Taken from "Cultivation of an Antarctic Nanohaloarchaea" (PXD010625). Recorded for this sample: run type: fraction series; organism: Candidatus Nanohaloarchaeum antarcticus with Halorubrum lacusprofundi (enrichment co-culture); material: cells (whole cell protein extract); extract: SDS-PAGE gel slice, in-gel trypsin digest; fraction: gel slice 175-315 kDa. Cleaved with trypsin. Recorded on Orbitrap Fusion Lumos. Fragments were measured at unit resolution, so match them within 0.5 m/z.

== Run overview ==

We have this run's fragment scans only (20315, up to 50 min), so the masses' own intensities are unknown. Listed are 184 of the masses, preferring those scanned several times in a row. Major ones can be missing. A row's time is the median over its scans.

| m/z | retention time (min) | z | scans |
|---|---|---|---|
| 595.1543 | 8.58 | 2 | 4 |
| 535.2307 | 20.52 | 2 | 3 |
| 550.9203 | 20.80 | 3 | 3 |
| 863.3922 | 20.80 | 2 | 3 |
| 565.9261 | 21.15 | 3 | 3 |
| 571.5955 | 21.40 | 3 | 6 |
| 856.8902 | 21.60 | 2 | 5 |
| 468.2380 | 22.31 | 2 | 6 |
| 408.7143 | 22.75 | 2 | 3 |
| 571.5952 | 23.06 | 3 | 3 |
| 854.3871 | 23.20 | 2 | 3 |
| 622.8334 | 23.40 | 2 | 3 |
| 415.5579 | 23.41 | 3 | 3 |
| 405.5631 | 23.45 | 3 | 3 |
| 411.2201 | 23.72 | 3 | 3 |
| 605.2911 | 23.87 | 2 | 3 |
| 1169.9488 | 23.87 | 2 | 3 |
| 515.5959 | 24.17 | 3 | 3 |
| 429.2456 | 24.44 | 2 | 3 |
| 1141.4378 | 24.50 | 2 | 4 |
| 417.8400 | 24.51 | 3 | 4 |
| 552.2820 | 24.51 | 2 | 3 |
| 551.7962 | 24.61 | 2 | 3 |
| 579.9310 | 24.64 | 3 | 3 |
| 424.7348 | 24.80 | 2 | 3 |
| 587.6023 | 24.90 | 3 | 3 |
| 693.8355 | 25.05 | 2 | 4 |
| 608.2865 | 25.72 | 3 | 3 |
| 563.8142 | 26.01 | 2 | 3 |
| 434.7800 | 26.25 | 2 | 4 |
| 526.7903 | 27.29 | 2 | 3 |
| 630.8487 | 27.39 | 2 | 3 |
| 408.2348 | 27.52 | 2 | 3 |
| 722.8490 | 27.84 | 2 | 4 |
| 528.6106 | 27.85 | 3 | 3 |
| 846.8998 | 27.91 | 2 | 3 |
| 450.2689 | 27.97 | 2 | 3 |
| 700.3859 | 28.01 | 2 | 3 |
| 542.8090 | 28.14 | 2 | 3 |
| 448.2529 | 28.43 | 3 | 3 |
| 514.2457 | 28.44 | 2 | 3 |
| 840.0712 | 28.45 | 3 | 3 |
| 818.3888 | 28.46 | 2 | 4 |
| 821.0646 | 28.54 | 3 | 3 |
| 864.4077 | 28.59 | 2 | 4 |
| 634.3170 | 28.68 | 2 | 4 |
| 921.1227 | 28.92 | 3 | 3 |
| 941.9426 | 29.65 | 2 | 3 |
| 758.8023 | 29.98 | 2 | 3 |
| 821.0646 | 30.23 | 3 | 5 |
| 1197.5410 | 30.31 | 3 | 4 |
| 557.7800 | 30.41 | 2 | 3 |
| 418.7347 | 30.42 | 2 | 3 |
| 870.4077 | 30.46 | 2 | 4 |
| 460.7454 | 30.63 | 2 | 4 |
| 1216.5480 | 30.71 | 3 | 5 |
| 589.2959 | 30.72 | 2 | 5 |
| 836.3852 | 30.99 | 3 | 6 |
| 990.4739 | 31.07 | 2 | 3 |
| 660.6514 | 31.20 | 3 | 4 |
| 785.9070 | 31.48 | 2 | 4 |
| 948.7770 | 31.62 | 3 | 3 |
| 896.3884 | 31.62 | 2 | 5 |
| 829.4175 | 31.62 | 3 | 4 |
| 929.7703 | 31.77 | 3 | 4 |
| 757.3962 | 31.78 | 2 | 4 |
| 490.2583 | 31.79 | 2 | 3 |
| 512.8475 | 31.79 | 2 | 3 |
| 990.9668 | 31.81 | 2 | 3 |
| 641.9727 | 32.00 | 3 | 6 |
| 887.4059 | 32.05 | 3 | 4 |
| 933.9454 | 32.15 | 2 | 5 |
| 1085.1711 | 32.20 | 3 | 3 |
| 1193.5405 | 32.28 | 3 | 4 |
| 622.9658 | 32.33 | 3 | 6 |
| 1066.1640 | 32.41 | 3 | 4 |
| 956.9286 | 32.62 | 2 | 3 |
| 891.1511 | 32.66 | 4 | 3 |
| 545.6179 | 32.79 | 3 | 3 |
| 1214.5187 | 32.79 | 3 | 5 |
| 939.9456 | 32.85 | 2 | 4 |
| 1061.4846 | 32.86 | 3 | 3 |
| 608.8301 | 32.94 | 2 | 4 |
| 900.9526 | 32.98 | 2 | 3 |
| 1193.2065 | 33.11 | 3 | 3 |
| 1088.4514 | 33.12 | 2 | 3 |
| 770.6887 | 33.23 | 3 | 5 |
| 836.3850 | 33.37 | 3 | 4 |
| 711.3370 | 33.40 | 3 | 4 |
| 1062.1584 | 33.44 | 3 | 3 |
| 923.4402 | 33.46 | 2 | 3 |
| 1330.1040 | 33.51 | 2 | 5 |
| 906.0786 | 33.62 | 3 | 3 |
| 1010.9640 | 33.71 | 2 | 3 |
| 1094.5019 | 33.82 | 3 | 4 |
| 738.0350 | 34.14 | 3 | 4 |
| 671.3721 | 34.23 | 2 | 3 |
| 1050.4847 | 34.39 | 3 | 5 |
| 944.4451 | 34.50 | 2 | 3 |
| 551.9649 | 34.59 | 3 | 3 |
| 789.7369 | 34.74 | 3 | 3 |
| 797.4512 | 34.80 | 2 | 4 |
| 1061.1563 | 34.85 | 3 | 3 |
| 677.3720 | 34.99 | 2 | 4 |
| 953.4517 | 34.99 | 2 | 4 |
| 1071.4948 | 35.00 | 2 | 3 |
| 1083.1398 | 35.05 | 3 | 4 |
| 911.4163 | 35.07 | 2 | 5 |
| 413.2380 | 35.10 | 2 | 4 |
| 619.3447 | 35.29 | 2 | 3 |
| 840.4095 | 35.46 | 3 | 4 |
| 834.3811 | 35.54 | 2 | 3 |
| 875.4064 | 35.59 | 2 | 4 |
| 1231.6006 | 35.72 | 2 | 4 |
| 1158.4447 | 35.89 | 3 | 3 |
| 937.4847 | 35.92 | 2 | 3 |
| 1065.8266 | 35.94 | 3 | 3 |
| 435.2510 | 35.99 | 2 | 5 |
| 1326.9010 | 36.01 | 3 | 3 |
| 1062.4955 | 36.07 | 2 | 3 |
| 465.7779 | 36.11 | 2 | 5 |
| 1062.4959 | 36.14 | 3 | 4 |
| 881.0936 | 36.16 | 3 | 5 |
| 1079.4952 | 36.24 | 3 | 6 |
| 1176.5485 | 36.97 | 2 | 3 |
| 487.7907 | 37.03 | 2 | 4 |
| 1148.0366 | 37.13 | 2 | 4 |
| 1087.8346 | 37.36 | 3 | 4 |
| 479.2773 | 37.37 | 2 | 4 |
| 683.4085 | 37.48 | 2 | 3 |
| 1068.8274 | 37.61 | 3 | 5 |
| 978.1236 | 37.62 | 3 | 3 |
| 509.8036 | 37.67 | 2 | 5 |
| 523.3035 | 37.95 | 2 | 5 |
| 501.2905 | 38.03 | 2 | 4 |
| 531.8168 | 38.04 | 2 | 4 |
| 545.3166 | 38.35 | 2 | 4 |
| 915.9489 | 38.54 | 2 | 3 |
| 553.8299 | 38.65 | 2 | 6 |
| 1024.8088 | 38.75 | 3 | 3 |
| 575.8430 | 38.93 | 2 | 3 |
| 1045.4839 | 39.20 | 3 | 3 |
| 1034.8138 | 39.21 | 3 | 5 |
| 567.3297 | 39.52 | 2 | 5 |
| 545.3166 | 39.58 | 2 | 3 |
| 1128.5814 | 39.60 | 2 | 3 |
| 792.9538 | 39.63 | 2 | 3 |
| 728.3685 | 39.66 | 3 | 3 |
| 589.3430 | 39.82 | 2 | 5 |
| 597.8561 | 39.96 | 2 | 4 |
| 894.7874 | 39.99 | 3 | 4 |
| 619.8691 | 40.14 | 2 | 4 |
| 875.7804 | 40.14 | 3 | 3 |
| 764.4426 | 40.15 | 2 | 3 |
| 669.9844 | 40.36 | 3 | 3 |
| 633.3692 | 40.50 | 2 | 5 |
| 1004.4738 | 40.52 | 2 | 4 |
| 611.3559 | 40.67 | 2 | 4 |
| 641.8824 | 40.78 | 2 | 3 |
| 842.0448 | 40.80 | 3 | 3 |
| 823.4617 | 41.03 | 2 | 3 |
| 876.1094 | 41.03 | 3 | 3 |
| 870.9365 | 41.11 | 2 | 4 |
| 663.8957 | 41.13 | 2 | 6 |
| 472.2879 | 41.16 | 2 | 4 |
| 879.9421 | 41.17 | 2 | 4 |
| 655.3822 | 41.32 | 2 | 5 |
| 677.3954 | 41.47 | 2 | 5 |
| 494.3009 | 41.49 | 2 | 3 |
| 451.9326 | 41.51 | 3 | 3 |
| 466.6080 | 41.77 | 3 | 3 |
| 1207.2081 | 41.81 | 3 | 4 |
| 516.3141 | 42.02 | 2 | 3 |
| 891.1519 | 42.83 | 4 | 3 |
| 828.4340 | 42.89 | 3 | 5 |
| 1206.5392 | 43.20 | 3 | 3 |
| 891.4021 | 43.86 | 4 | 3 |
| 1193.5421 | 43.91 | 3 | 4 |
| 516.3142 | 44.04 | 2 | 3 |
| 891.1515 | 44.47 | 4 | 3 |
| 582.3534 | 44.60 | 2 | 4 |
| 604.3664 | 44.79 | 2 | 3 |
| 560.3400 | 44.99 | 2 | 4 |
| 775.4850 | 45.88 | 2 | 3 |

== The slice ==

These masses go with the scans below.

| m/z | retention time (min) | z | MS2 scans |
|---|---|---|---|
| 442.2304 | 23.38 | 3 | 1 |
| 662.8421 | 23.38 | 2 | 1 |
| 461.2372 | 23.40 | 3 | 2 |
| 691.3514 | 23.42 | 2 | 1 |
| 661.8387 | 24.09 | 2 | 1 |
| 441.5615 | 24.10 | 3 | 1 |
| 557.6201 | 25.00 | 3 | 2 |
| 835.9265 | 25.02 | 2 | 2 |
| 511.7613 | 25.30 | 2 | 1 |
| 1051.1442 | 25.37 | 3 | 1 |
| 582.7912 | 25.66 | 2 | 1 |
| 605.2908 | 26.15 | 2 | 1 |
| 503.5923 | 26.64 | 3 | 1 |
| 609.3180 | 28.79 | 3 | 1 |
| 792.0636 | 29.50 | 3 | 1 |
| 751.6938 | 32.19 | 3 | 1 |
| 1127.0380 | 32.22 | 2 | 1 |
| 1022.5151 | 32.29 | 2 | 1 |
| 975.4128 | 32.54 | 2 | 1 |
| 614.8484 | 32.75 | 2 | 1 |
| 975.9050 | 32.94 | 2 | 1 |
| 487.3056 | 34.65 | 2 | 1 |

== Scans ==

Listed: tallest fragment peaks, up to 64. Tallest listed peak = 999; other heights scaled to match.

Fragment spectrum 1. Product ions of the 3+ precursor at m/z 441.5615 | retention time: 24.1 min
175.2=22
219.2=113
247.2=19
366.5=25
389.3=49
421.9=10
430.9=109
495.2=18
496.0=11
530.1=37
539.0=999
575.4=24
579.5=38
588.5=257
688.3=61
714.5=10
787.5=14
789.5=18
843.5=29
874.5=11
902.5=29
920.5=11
Peak identities: y1 +R 175.2, y3 +TL 389.3, y5 +AD 575.4, y7++ +ER 430.9, y9++ +SE 539.0, y10++ +V 588.5, b2 +FV 247.2, y7-NH3 843.5, y9-H2O++ 530.1, y10-H2O++ 579.5, a2 219.2
Peptide call: FVSEERADTLR [firm]

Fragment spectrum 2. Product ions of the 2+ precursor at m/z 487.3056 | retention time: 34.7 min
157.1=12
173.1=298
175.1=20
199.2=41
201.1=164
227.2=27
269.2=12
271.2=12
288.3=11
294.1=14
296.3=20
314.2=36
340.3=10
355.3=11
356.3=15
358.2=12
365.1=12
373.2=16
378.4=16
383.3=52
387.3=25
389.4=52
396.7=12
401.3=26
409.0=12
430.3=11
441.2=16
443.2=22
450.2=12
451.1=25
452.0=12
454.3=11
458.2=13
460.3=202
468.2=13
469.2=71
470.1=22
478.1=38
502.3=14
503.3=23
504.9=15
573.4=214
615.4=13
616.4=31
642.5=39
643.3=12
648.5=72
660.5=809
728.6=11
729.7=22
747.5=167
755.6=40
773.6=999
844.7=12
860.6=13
Peak identities: y1 +R 175.1, y3 +TI 389.4, y4 +A 460.3, y5 +L 573.4, y6 +S 660.5, y7 +I 773.6, y7++ 387.3, b2 +SI 201.1, b3 +I 314.2, b4 +S 401.3, y4-NH3 443.2, y6-H2O 642.5, y7-H2O 755.6, b4-H2O 383.3, a2 173.1, y6-H2O M+1 643.3
Peptide call: SIISLATIR [firm]

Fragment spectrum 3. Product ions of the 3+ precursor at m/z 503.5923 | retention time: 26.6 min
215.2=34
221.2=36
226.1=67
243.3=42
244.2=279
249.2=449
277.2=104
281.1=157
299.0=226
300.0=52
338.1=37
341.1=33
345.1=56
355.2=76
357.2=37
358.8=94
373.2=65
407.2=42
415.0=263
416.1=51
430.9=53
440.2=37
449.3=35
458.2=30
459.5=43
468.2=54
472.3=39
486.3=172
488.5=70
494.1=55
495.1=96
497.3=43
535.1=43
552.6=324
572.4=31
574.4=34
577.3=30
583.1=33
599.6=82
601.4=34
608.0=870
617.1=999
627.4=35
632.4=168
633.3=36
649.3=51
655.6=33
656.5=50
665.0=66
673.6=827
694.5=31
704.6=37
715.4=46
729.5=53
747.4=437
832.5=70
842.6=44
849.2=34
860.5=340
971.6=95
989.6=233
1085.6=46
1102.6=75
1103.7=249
Peak identities: y2 +PK 244.2, y3 +Y 407.2, y5 +KP 632.4, y6 +D 747.4, y7 +I 860.5, y9 +GE[Carbamidomethyl] 1103.7, y9++ 552.6, y10++ +E 617.1, y11++ +L 673.6, b2 +YL 277.2, b5 +EGE[Carbamidomethyl] 649.3, b9 1102.6, y4-H2O 486.3, y6-H2O 729.5, y7-H2O 842.6, y10-H2O++ 608.0, a2 249.2
Peptide call: YLEGE[Carbamidomethyl]IDKPYPK [tentative] or YLE[Carbamidomethyl]GEIDKPYPK [speculative]
The fragments leave the site open.

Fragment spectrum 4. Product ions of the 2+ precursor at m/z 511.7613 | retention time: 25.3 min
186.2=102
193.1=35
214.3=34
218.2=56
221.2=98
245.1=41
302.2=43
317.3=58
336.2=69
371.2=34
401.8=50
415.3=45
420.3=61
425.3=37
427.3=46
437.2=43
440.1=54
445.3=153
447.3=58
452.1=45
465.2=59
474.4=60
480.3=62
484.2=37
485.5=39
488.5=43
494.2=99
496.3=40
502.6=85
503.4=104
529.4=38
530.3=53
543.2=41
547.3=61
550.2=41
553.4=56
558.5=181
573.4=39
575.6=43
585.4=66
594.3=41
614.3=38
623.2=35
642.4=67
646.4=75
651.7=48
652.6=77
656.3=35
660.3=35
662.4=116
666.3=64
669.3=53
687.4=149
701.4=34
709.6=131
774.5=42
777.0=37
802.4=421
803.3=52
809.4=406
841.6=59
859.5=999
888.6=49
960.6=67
Peak identities: y2 +AK 218.2, y3 +V 317.3, y4 +Q 445.3, y5 +I 558.5, y6 +E 687.4, y7 +D 802.4, y8 +G 859.5, b2 +YG 221.2, b3 +D 336.2, b4 +E 465.2, y8-H2O 841.6, a2 193.1, a4 437.2, precursor-H2O++ 502.6, y7 M+1 803.3
Peptide call: YGDEIQVAK [firm]

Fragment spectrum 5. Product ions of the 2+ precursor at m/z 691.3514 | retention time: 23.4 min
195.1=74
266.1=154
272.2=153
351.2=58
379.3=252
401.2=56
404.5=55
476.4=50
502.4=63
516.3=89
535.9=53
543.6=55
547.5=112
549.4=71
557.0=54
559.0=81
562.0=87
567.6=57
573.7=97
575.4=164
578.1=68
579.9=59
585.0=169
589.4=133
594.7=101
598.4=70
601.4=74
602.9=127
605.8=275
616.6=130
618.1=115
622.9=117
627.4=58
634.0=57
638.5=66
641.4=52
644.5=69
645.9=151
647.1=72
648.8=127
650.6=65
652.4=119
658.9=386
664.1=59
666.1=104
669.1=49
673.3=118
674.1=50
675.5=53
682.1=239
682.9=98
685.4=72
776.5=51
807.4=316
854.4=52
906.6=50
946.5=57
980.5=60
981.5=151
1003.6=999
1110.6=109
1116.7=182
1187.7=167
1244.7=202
Peak identities: y2 +PR 272.2, y3 +E 401.2, y4 +D 516.3, y6 +PH[Carbamidomethyl] 807.4, y7 +V 906.6, y8 +P 1003.6, y8++ 502.4, y9 +L 1116.7, y9++ 559.0, y10 +A 1187.7, y10++ 594.7, y11 +G 1244.7, y11++ 622.9, b2 +HG 195.1, b3 +A 266.1, b4 +L 379.3, b5 +P 476.4, b6 +V 575.4, b9 +PH[Carbamidomethyl]D 981.5, b10 +E 1110.6, a4 351.2, a7 644.5
Peptide call: HGALPVPH[Carbamidomethyl]DEPR [tentative] or HGALPVPHD[Carbamidomethyl]EPR [speculative]
The fragments leave the site open.

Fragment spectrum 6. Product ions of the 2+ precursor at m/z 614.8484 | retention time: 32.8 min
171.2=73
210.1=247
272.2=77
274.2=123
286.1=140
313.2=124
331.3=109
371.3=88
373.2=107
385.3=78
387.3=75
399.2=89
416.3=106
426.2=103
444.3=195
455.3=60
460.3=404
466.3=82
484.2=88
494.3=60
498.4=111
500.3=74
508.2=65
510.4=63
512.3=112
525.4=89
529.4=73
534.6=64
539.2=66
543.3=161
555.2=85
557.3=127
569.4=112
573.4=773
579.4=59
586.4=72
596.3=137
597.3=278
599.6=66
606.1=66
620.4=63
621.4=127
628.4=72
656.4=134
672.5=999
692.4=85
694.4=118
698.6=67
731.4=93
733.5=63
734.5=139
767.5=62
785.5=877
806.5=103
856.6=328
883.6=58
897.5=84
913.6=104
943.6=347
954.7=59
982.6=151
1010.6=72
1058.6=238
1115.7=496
Peak identities: y2 +VR 274.2, y4 +GE 460.3, y5 +I 573.4, y6 +V 672.5, y7 +L 785.5, y8 +A 856.6, y9 +S 943.6, y10 +D 1058.6, y11 +G 1115.7, b2 +LG 171.2, b3 +D 286.1, b4 +S 373.2, b5 +A 444.3, b6 +L 557.3, b7 +V 656.4, y3-H2O 385.3, y7-H2O 767.5, b5-H2O 426.2, b6-H2O 539.2, a5 416.3, a6 529.4, a7 628.4, precursor-H2O++ 606.1
Peptide call: LGDSALVIGEVR [firm]

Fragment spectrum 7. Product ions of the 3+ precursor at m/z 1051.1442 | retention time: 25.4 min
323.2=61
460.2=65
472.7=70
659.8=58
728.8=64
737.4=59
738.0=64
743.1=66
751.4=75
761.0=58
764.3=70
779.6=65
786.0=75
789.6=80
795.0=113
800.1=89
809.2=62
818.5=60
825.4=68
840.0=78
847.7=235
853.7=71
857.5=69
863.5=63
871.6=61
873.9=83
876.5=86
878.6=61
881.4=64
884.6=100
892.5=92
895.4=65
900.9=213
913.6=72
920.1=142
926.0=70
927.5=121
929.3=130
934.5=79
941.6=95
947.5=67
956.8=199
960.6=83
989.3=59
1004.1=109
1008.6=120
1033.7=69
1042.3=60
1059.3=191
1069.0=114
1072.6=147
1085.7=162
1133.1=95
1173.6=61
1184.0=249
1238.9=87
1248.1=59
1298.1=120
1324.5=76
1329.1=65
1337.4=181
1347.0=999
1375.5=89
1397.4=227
Peak identities: y8++ 472.7, y13++ 737.4, y14++ +D 795.0, y17++ +TET 960.6, y18++ +S 1004.1, y20++ +EE 1133.1, y21++ +T 1184.0, y21+++ 789.6, y23++ +TQ 1298.1, y25++ +TP 1397.4, b15++ 840.0, y8-NH3 927.5, y24++ or b25++ 1347.0
Peptide call: [Acetyl]-STQTPTQTEESTETDAETEVPSKGDERR [good]

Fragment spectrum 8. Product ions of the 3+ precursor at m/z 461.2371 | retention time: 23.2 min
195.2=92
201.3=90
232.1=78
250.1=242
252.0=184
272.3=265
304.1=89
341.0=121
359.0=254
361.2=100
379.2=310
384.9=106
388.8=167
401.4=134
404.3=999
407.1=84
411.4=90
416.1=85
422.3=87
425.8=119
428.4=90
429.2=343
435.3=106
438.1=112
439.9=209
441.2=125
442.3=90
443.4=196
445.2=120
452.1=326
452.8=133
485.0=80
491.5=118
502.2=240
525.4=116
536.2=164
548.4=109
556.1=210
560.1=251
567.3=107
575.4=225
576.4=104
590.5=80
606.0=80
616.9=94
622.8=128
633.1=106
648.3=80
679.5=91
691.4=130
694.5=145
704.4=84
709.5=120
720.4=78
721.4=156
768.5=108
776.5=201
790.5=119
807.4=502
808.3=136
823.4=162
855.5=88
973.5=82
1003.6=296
Peak identities: y2 +PR 272.3, y3 +E 401.4, y6 +PH[Carbamidomethyl]D 807.4, y6++ 404.3, y8 +PV 1003.6, b2 +HG 195.2, b4 +AL 379.2, b6 +PV 575.4, b9++ +PH[Carbamidomethyl]D 491.5, b10++ +E 556.1, b6 M+1 576.4, y6 M+1 808.3
Peptide call: HGALPVPH[Carbamidomethyl]DEPR [tentative] or HGALPVPHD[Carbamidomethyl]EPR [speculative]
The fragments leave the site open.

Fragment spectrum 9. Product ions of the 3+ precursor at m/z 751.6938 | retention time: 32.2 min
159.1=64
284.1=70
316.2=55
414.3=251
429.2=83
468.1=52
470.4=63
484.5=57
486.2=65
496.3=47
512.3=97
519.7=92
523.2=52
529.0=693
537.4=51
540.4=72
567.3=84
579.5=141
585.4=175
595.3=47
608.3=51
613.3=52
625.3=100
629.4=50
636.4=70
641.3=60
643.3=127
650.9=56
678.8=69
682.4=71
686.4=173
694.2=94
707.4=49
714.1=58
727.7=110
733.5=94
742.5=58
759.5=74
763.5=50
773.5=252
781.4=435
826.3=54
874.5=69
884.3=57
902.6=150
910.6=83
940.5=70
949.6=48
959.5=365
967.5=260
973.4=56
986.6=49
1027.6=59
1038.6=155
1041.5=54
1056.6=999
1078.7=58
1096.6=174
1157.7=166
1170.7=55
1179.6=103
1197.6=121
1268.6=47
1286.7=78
Peak identities: y4 414.3, y6 +SQ 629.4, y7 +G 686.4, y8 +S 773.5, y9 +E 902.6, y10 +G 959.5, y11 +P 1056.6, y11++ 529.0, y12 +T 1157.7, y12++ 579.5, y13 +E 1286.7, b5 470.4, b6 +D 585.4, b7 +P 682.4, b8 +V 781.4, b9 +W 967.5, b10 +E 1096.6, b11 +T 1197.6, y11-H2O 1038.6, y11-H2O++ 519.7, y13-H2O 1268.6, b6-H2O 567.3, b8-H2O 763.5, b11-H2O 1179.6
Peptide call: VGPDTDPVWETPGESGSQPGLK [firm]

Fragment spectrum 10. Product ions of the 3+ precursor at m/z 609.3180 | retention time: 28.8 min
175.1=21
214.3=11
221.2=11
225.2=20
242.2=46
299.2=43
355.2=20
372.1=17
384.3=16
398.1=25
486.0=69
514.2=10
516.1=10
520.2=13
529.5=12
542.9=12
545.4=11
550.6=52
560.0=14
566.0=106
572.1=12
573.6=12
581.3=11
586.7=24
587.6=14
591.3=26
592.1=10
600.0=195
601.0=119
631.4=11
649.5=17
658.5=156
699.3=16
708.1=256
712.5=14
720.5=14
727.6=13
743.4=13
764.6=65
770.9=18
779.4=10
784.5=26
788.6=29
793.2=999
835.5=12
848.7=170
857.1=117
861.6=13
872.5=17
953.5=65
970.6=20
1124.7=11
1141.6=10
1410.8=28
Peak identities: y1 +R 175.1, y8 970.6, y8++ 486.0, y9++ +E 550.6, y11++ +DT 658.5, y12++ +V 708.1, y13++ +L 764.6, y14++ +G 793.2, y15++ +Q 857.1, b2 +IQ 242.2, b3 +G 299.2, b9 953.5, y15-NH3++ 848.7, b2-NH3 225.2, y15-H2O+++ or y15-NH3+++ 566.0
Peptide call: IQGLVDTEPIEANRDR [firm]

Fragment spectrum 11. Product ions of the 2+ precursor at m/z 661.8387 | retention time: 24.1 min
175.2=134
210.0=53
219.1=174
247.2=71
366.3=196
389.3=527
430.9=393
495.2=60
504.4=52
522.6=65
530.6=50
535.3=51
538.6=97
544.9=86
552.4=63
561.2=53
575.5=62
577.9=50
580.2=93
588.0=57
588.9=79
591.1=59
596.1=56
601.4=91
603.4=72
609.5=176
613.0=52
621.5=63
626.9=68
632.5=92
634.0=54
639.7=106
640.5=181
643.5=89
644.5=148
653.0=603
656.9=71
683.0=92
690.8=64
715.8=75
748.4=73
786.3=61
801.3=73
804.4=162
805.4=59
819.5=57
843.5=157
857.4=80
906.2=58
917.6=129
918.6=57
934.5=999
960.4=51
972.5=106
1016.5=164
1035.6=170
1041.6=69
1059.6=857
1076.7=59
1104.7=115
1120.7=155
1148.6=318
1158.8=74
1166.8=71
The same neutral mass as scan 1, at another charge and at about the same time. The peaks in common include that scan's b2, y1, y3, y5 and y7++.
Peak identities: y1 +R 175.2, y3 +TL 389.3, y4 +D 504.4, y5 +A 575.5, y7++ +ER 430.9, y9 +SE 1076.7, b2 +FV 247.2, b6 748.4, b7 +A 819.5, b8 +D 934.5, b9 +T 1035.6, b10 +L 1148.6, y7-NH3 843.5, y8-NH3 972.5, y9-NH3 1059.6, a2 219.1, precursor-H2O++ 653.0
Peptide call: FVSEERADTLR [firm]

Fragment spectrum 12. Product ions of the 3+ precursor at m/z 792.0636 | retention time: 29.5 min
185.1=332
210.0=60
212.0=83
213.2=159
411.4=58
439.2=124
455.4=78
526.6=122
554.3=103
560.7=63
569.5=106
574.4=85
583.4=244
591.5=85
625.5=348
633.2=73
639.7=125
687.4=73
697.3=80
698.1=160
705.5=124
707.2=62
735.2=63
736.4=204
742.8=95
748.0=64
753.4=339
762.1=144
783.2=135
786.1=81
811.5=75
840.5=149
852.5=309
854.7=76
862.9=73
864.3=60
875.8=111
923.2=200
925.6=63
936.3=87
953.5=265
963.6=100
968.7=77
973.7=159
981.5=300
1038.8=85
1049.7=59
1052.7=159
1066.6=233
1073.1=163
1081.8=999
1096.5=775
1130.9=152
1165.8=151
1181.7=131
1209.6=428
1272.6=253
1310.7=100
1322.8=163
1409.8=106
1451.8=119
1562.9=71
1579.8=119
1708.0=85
Peak identities: y3 +YEK 439.2, y4 +D 554.3, y5 +A 625.5, y6 +Q 753.4, y7 +V 852.5, y8 +E 981.5, y9 +D 1096.5, y10 +L 1209.6, y11 +L 1322.8, y12 +E 1451.8, y13 +Q 1579.8, y14 +K 1708.0, y14++ 854.7, y15++ +H 923.2, y16++ +T 973.7, y18++ +SE 1081.8, b2 +LV 213.2, b9 1052.7, b10 +L 1165.8, b10++ 583.4, b12++ +LD 697.3, b13++ +E 762.1, b14++ +V 811.5, b15++ +Q 875.8, b17++ +AD 968.7, y6-NH3 736.4, y8-H2O 963.6, y13-NH3 1562.9, b4-H2O 411.4, b10-H2O++ 574.4, a2 185.1, precursor-H2O+++ 786.1
Peptide call: LVSETHKQELLDEVQADYEK [firm]

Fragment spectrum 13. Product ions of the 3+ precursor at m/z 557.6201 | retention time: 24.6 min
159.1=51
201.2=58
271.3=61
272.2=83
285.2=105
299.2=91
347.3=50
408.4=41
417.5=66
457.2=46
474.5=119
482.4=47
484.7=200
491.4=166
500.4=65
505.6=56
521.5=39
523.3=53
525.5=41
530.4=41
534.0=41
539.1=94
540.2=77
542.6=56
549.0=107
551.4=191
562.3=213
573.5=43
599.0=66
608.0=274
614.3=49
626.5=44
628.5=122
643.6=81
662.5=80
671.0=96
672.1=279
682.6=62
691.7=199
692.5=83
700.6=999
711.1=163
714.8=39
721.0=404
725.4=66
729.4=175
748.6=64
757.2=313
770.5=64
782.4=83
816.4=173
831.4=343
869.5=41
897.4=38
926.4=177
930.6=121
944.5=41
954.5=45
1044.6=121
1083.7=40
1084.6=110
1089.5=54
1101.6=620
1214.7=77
Peak identities: y3 +SLK 347.3, y6 +GSH 628.5, y7 +T 729.4, y8 +S 816.4, y9 +N 930.6, y10 +N 1044.6, y11 +G 1101.6, y12 +I 1214.7, y12++ 608.0, y13++ +A 643.6, y14++ +G 672.1, y15++ +G 700.6, y16++ +I 757.2, b2 +SA 159.1, b3 +I 272.2, b6 +GGA 457.2, y11-NH3 1084.6
Peptide call: SAIGGAIGNNSTGSHSLK [good]

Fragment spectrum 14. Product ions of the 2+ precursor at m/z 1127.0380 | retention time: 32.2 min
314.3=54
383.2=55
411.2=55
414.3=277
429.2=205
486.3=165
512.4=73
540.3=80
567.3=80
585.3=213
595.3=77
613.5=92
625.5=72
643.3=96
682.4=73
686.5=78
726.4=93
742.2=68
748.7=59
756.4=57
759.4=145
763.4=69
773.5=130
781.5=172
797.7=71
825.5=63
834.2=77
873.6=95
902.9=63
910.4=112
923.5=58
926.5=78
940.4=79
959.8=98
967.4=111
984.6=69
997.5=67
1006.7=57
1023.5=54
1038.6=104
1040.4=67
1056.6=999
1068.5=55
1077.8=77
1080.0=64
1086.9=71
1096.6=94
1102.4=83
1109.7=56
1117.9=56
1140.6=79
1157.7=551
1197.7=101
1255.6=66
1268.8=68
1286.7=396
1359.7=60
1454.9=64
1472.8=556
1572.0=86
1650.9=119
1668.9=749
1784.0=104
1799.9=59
Same neutral mass as scan 9, in a different charge state and at about the same time. Shared peaks include scan 9's b10, b11, y4, y7, y8, y11, y12 and y13.
Peak identities: y4 414.3, y7 +GSQ 686.5, y8 +S 773.5, y11 +PGE 1056.6, y12 +T 1157.7, y13 +E 1286.7, y14 +W 1472.8, y15 +V 1572.0, y16 +P 1668.9, y17 +D 1784.0, y21++ 1077.8, b6 585.3, b7 +P 682.4, b8 +V 781.5, b9 +W 967.4, b10 +E 1096.6, b11 +T 1197.7, y11-H2O 1038.6, y12-NH3 1140.6, y13-H2O 1268.8, y14-H2O 1454.9, y16-H2O 1650.9, b6-H2O 567.3, b8-H2O 763.4
Peptide call: VGPDTDPVWETPGESGSQPGLK [firm]

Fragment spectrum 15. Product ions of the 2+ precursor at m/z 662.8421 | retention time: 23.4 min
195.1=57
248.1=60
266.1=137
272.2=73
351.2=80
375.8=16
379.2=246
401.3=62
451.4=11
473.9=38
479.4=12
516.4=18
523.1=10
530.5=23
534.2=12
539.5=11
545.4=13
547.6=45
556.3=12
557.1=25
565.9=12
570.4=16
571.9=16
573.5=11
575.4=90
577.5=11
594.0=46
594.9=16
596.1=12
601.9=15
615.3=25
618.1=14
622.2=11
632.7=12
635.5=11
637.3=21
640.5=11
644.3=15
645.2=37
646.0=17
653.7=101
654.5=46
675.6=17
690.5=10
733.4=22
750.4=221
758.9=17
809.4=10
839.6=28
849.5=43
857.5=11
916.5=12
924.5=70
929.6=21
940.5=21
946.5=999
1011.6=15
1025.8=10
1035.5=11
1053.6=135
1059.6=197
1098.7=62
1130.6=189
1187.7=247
Peak identities: y2 +PR 272.2, y3 +E 401.3, y6 +PHD 750.4, y7 +V 849.5, y8 +P 946.5, y8++ 473.9, y9 +L 1059.6, y9++ 530.5, y10 +A 1130.6, y11 +G 1187.7, b2 +HG 195.1, b3 +A 266.1, b4 +L 379.2, b6 +PV 575.4, b9 +PHD 924.5, b10 +E 1053.6, y6-NH3 733.4, y8-NH3 929.6, b3-H2O 248.1, a4 351.2, precursor-H2O++ 653.7
Peptide call: HGALPVPHDEPR [firm]

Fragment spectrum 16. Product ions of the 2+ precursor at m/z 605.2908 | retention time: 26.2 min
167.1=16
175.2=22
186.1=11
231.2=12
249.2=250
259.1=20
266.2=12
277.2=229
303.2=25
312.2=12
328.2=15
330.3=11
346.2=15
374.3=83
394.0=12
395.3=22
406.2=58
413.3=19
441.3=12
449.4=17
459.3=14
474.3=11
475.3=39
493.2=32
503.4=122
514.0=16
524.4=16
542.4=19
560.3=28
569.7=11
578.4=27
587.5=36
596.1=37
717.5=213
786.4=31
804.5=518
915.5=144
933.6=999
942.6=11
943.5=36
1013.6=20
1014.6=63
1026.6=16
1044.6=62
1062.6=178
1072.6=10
Peak identities: y1 +R 175.2, y2 +Q 303.2, y3 +A 374.3, y4 +E 503.4, y6 +LT 717.5, y7 +S 804.5, y8 +E 933.6, y9 +E 1062.6, b2 +FE 277.2, b3 +E 406.2, b4 +S 493.2, y5-NH3 587.5, y7-H2O 786.4, y8-H2O 915.5, y9-H2O 1044.6, b2-H2O 259.1, b4-H2O 475.3, a2 249.2, a5 578.4
Peptide call: FEESLTEAQR [firm]

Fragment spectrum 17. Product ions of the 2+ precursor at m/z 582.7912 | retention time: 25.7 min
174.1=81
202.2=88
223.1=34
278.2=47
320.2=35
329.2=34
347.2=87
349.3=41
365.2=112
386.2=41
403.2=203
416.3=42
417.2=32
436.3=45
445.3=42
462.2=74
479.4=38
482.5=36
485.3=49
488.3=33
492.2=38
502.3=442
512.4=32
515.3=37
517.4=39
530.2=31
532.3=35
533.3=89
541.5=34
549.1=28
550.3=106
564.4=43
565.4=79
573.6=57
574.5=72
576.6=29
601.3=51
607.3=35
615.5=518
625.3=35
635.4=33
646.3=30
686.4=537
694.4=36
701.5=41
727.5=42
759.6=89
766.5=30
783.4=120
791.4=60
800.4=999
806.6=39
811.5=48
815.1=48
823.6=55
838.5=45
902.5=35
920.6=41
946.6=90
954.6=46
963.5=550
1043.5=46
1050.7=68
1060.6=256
Peak identities: y3 +NNR 403.2, y4 +V 502.3, y5 +L 615.5, y6 +A 686.4, y7 +N 800.4, y8 +Y 963.5, y9 +S 1050.7, b2 +NS 202.2, b3 +Y 365.2, b4 +N 479.4, b5 +A 550.3, y3-NH3 386.2, y4-NH3 485.3, y7-NH3 783.4, y8-NH3 946.6, b3-H2O 347.2, b4-NH3 462.2, b5-H2O 532.3, b5-NH3 533.3, b6-NH3 646.3, a2 174.1, a6 635.4
Peptide call: NSYNALVNNR [firm]

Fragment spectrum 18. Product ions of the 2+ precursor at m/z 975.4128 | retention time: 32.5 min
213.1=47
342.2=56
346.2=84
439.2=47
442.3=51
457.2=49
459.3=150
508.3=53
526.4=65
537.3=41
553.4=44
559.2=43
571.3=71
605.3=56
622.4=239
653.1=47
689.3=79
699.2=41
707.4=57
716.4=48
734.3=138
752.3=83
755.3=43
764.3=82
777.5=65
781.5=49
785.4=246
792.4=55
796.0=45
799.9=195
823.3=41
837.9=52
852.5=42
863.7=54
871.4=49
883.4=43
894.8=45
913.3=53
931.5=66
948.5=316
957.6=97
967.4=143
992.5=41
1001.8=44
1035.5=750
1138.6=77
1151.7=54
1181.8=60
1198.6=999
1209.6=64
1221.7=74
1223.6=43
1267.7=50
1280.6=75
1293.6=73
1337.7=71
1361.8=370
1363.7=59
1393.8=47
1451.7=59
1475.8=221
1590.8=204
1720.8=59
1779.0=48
Peak identities: y3 +NGR 346.2, y4 +L 459.3, y5 +Y 622.4, y6 +Y 785.4, y7 +Y 948.5, y8 +S 1035.5, y9 +Y 1198.6, y10 +Y 1361.8, y11 +N 1475.8, y12 +D 1590.8, y12++ 796.0, b6 752.3, y4-NH3 442.3, y5-NH3 605.3, y7-NH3 931.5, b2-H2O 213.1, b3-H2O 342.2, b4-H2O 457.2, b5-H2O 571.3, b6-H2O 734.3, precursor-NH3++ 967.4
Peptide call: ETEDNYYSYYYLNGR [firm]

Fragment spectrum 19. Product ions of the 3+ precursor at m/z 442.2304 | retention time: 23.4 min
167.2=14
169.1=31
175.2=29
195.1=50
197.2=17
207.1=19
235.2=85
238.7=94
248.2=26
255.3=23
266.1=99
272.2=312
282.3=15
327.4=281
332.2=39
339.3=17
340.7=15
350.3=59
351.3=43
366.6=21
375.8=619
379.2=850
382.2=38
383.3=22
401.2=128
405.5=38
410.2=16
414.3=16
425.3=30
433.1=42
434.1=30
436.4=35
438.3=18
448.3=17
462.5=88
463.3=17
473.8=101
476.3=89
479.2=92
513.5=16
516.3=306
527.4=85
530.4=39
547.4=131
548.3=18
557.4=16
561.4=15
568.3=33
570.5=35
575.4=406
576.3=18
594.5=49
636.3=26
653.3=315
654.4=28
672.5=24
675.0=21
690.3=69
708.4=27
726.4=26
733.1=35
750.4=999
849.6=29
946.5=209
Same neutral mass as scan 15, in a different charge state and at about the same time. The peaks in common include that scan's b6, y2, y3, y6, y7, y8, y8++ and y9++.
Peak identities: y1 +R 175.2, y2 +P 272.2, y3 +E 401.2, y4 +D 516.3, y5 +H 653.3, y5++ 327.4, y6 +P 750.4, y6++ 375.8, y7 +V 849.6, y7++ 425.3, y8 +P 946.5, y8++ 473.8, y9++ +L 530.4, y11++ +GA 594.5, b2 +HG 195.1, b3 +A 266.1, b4 +L 379.2, b5 +P 476.3, b5++ 238.7, b6 +V 575.4, b7 +P 672.5, b10++ +HDE 527.4, y5-NH3 636.3, b3-H2O 248.2, b6 M+1 576.3
Peptide call: HGALPVPHDEPR [firm]

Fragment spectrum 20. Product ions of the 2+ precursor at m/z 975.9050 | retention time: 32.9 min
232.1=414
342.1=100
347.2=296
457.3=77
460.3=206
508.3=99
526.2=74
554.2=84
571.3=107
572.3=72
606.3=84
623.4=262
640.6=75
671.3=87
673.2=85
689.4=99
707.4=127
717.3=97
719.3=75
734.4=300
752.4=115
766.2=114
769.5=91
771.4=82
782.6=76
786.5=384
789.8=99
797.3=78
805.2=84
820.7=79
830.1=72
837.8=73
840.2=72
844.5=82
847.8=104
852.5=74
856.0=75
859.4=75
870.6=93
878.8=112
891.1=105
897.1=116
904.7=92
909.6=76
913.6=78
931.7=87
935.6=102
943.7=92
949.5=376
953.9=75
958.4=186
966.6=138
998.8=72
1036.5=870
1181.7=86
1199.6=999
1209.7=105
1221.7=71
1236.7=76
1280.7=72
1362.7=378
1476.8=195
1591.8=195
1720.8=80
Peak identities: y2 +GR 232.1, y3 +N[Deamidated] 347.2, y4 +L 460.3, y5 +Y 623.4, y6 +Y 786.5, y7 +Y 949.5, y8 +S 1036.5, y9 +Y 1199.6, y10 +Y 1362.7, y11 +N 1476.8, y12 +D 1591.8, y13 +E 1720.8, b6 752.4, y5-NH3 606.3, y6-NH3 769.5, y9-H2O 1181.7, b3-H2O 342.1, b4-H2O 457.3, b5-H2O 571.3, b6-H2O 734.4
Peptide call: ETEDNYYSYYYLN[Deamidated]GR [firm]

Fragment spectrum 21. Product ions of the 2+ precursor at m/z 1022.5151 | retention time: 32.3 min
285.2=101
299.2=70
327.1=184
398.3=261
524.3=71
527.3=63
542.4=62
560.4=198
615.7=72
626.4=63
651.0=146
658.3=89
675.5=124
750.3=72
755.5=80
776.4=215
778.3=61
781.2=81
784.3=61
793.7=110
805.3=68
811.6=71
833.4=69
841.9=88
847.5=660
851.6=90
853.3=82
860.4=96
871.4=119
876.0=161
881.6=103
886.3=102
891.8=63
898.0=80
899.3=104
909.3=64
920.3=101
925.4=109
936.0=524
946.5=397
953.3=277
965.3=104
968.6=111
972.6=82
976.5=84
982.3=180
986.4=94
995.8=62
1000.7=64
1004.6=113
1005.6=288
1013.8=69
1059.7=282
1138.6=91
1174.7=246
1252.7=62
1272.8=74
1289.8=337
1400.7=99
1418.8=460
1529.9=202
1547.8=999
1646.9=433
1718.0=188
Peak identities: y5 560.4, y6 +D 675.5, y7 +T 776.4, y8 +A 847.5, y9 +V 946.5, y10 +L 1059.7, y11 +D 1174.7, y12 +D 1289.8, y13 +E 1418.8, y14 +E 1547.8, y15 +V 1646.9, y16 +A 1718.0, b3 +VLN 327.1, b4 +A 398.3, b6 +VE 626.4, b7 +E 755.5, y5-H2O 542.4, y12-NH3 1272.8, y13-H2O 1400.7, y14-H2O 1529.9, a3 299.2
Peptide call: VLNAVEEDDLVATDQSGIR [firm]

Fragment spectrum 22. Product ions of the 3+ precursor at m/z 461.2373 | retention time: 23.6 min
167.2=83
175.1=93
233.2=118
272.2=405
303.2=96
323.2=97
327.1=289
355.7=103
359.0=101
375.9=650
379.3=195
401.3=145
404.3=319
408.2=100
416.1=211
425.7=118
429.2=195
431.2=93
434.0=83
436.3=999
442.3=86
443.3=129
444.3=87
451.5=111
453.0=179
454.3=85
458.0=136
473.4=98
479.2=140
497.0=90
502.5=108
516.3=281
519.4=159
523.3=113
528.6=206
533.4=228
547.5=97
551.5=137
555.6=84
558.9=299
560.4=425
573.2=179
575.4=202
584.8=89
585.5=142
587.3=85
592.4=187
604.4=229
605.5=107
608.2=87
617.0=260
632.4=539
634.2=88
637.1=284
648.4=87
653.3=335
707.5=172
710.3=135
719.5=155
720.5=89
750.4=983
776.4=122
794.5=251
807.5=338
Peak identities: y1 +R 175.1, y2 +P 272.2, y3 +E 401.3, y4 +D 516.3, y5 +H 653.3, y6 +P 750.4, y6++ 375.9, b3 +[Carbamidomethyl]-HGA 323.2, b4 +L 436.3, b5 +P 533.4, b6 +V 632.4, b8++ +PH 434.0, b11++ +DEP 604.4
Peptide call: [Carbamidomethyl]-HGALPVPHDEPR [tentative] or H[Carbamidomethyl]GALPVPHDEPR [speculative]
The fragments leave the site open.

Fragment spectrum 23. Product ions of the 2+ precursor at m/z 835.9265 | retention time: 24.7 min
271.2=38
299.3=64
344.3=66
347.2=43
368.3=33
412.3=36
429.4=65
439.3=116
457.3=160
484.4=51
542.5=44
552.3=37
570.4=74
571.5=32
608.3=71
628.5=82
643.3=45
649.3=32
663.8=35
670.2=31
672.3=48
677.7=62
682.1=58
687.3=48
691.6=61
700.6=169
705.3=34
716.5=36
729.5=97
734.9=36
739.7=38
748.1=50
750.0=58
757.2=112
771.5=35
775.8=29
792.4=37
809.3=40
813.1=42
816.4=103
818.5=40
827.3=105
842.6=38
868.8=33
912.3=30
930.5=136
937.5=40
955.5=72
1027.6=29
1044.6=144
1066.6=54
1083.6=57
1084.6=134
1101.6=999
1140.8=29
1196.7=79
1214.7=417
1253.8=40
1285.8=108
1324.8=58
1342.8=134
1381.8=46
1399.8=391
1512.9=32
The same neutral mass as scan 13, at another charge and at about the same time. The peaks in common include scan 13's y7, y8, y9, y10, y11, y12, y15++ and y16++.
Peak identities: y3 +SLK 347.2, y4 +H 484.4, y6 +GS 628.5, y7 +T 729.5, y8 +S 816.4, y9 +N 930.5, y10 +N 1044.6, y11 +G 1101.6, y12 +I 1214.7, y13 +A 1285.8, y14 +G 1342.8, y15 +G 1399.8, y15++ 700.6, y16 +I 1512.9, y16++ 757.2, b6 457.3, b7 +I 570.4, y10-NH3 1027.6, y11-NH3 1084.6, y12-H2O 1196.7, y15-H2O 1381.8, b5-H2O 368.3, b6-H2O 439.3, b7-H2O 552.3, a6 429.4, precursor-H2O++ 827.3
Peptide call: SAIGGAIGNNSTGSHSLK [good]

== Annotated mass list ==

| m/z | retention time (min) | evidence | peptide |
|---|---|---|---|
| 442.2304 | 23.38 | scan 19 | HGALPVPHDEPR |
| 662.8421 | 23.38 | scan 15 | HGALPVPHDEPR |
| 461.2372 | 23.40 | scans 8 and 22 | [Carbamidomethyl]-HGALPVPHDEPR (only a guess) |
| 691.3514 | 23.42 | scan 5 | HGALPVPH[Carbamidomethyl]DEPR (uncertain) |
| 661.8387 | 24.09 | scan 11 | FVSEERADTLR |
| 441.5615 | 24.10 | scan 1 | FVSEERADTLR |
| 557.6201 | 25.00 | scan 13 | SAIGGAIGNNSTGSHSLK |
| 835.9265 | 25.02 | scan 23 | SAIGGAIGNNSTGSHSLK |
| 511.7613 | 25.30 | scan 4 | YGDEIQVAK |
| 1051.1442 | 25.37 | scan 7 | [Acetyl]-STQTPTQTEESTETDAETEVPSKGDERR |
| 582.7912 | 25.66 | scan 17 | NSYNALVNNR |
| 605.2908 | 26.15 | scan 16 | FEESLTEAQR |
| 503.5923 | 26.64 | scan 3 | YLEGE[Carbamidomethyl]IDKPYPK (uncertain) |
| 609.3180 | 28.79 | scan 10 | IQGLVDTEPIEANRDR |
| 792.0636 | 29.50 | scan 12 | LVSETHKQELLDEVQADYEK |
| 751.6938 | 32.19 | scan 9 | VGPDTDPVWETPGESGSQPGLK |
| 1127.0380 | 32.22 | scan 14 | VGPDTDPVWETPGESGSQPGLK |
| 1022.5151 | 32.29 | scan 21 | VLNAVEEDDLVATDQSGIR |
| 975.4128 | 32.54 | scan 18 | ETEDNYYSYYYLNGR |
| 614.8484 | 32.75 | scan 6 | LGDSALVIGEVR |
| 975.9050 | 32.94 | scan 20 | ETEDNYYSYYYLN[Deamidated]GR |
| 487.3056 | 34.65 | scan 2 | SIISLATIR |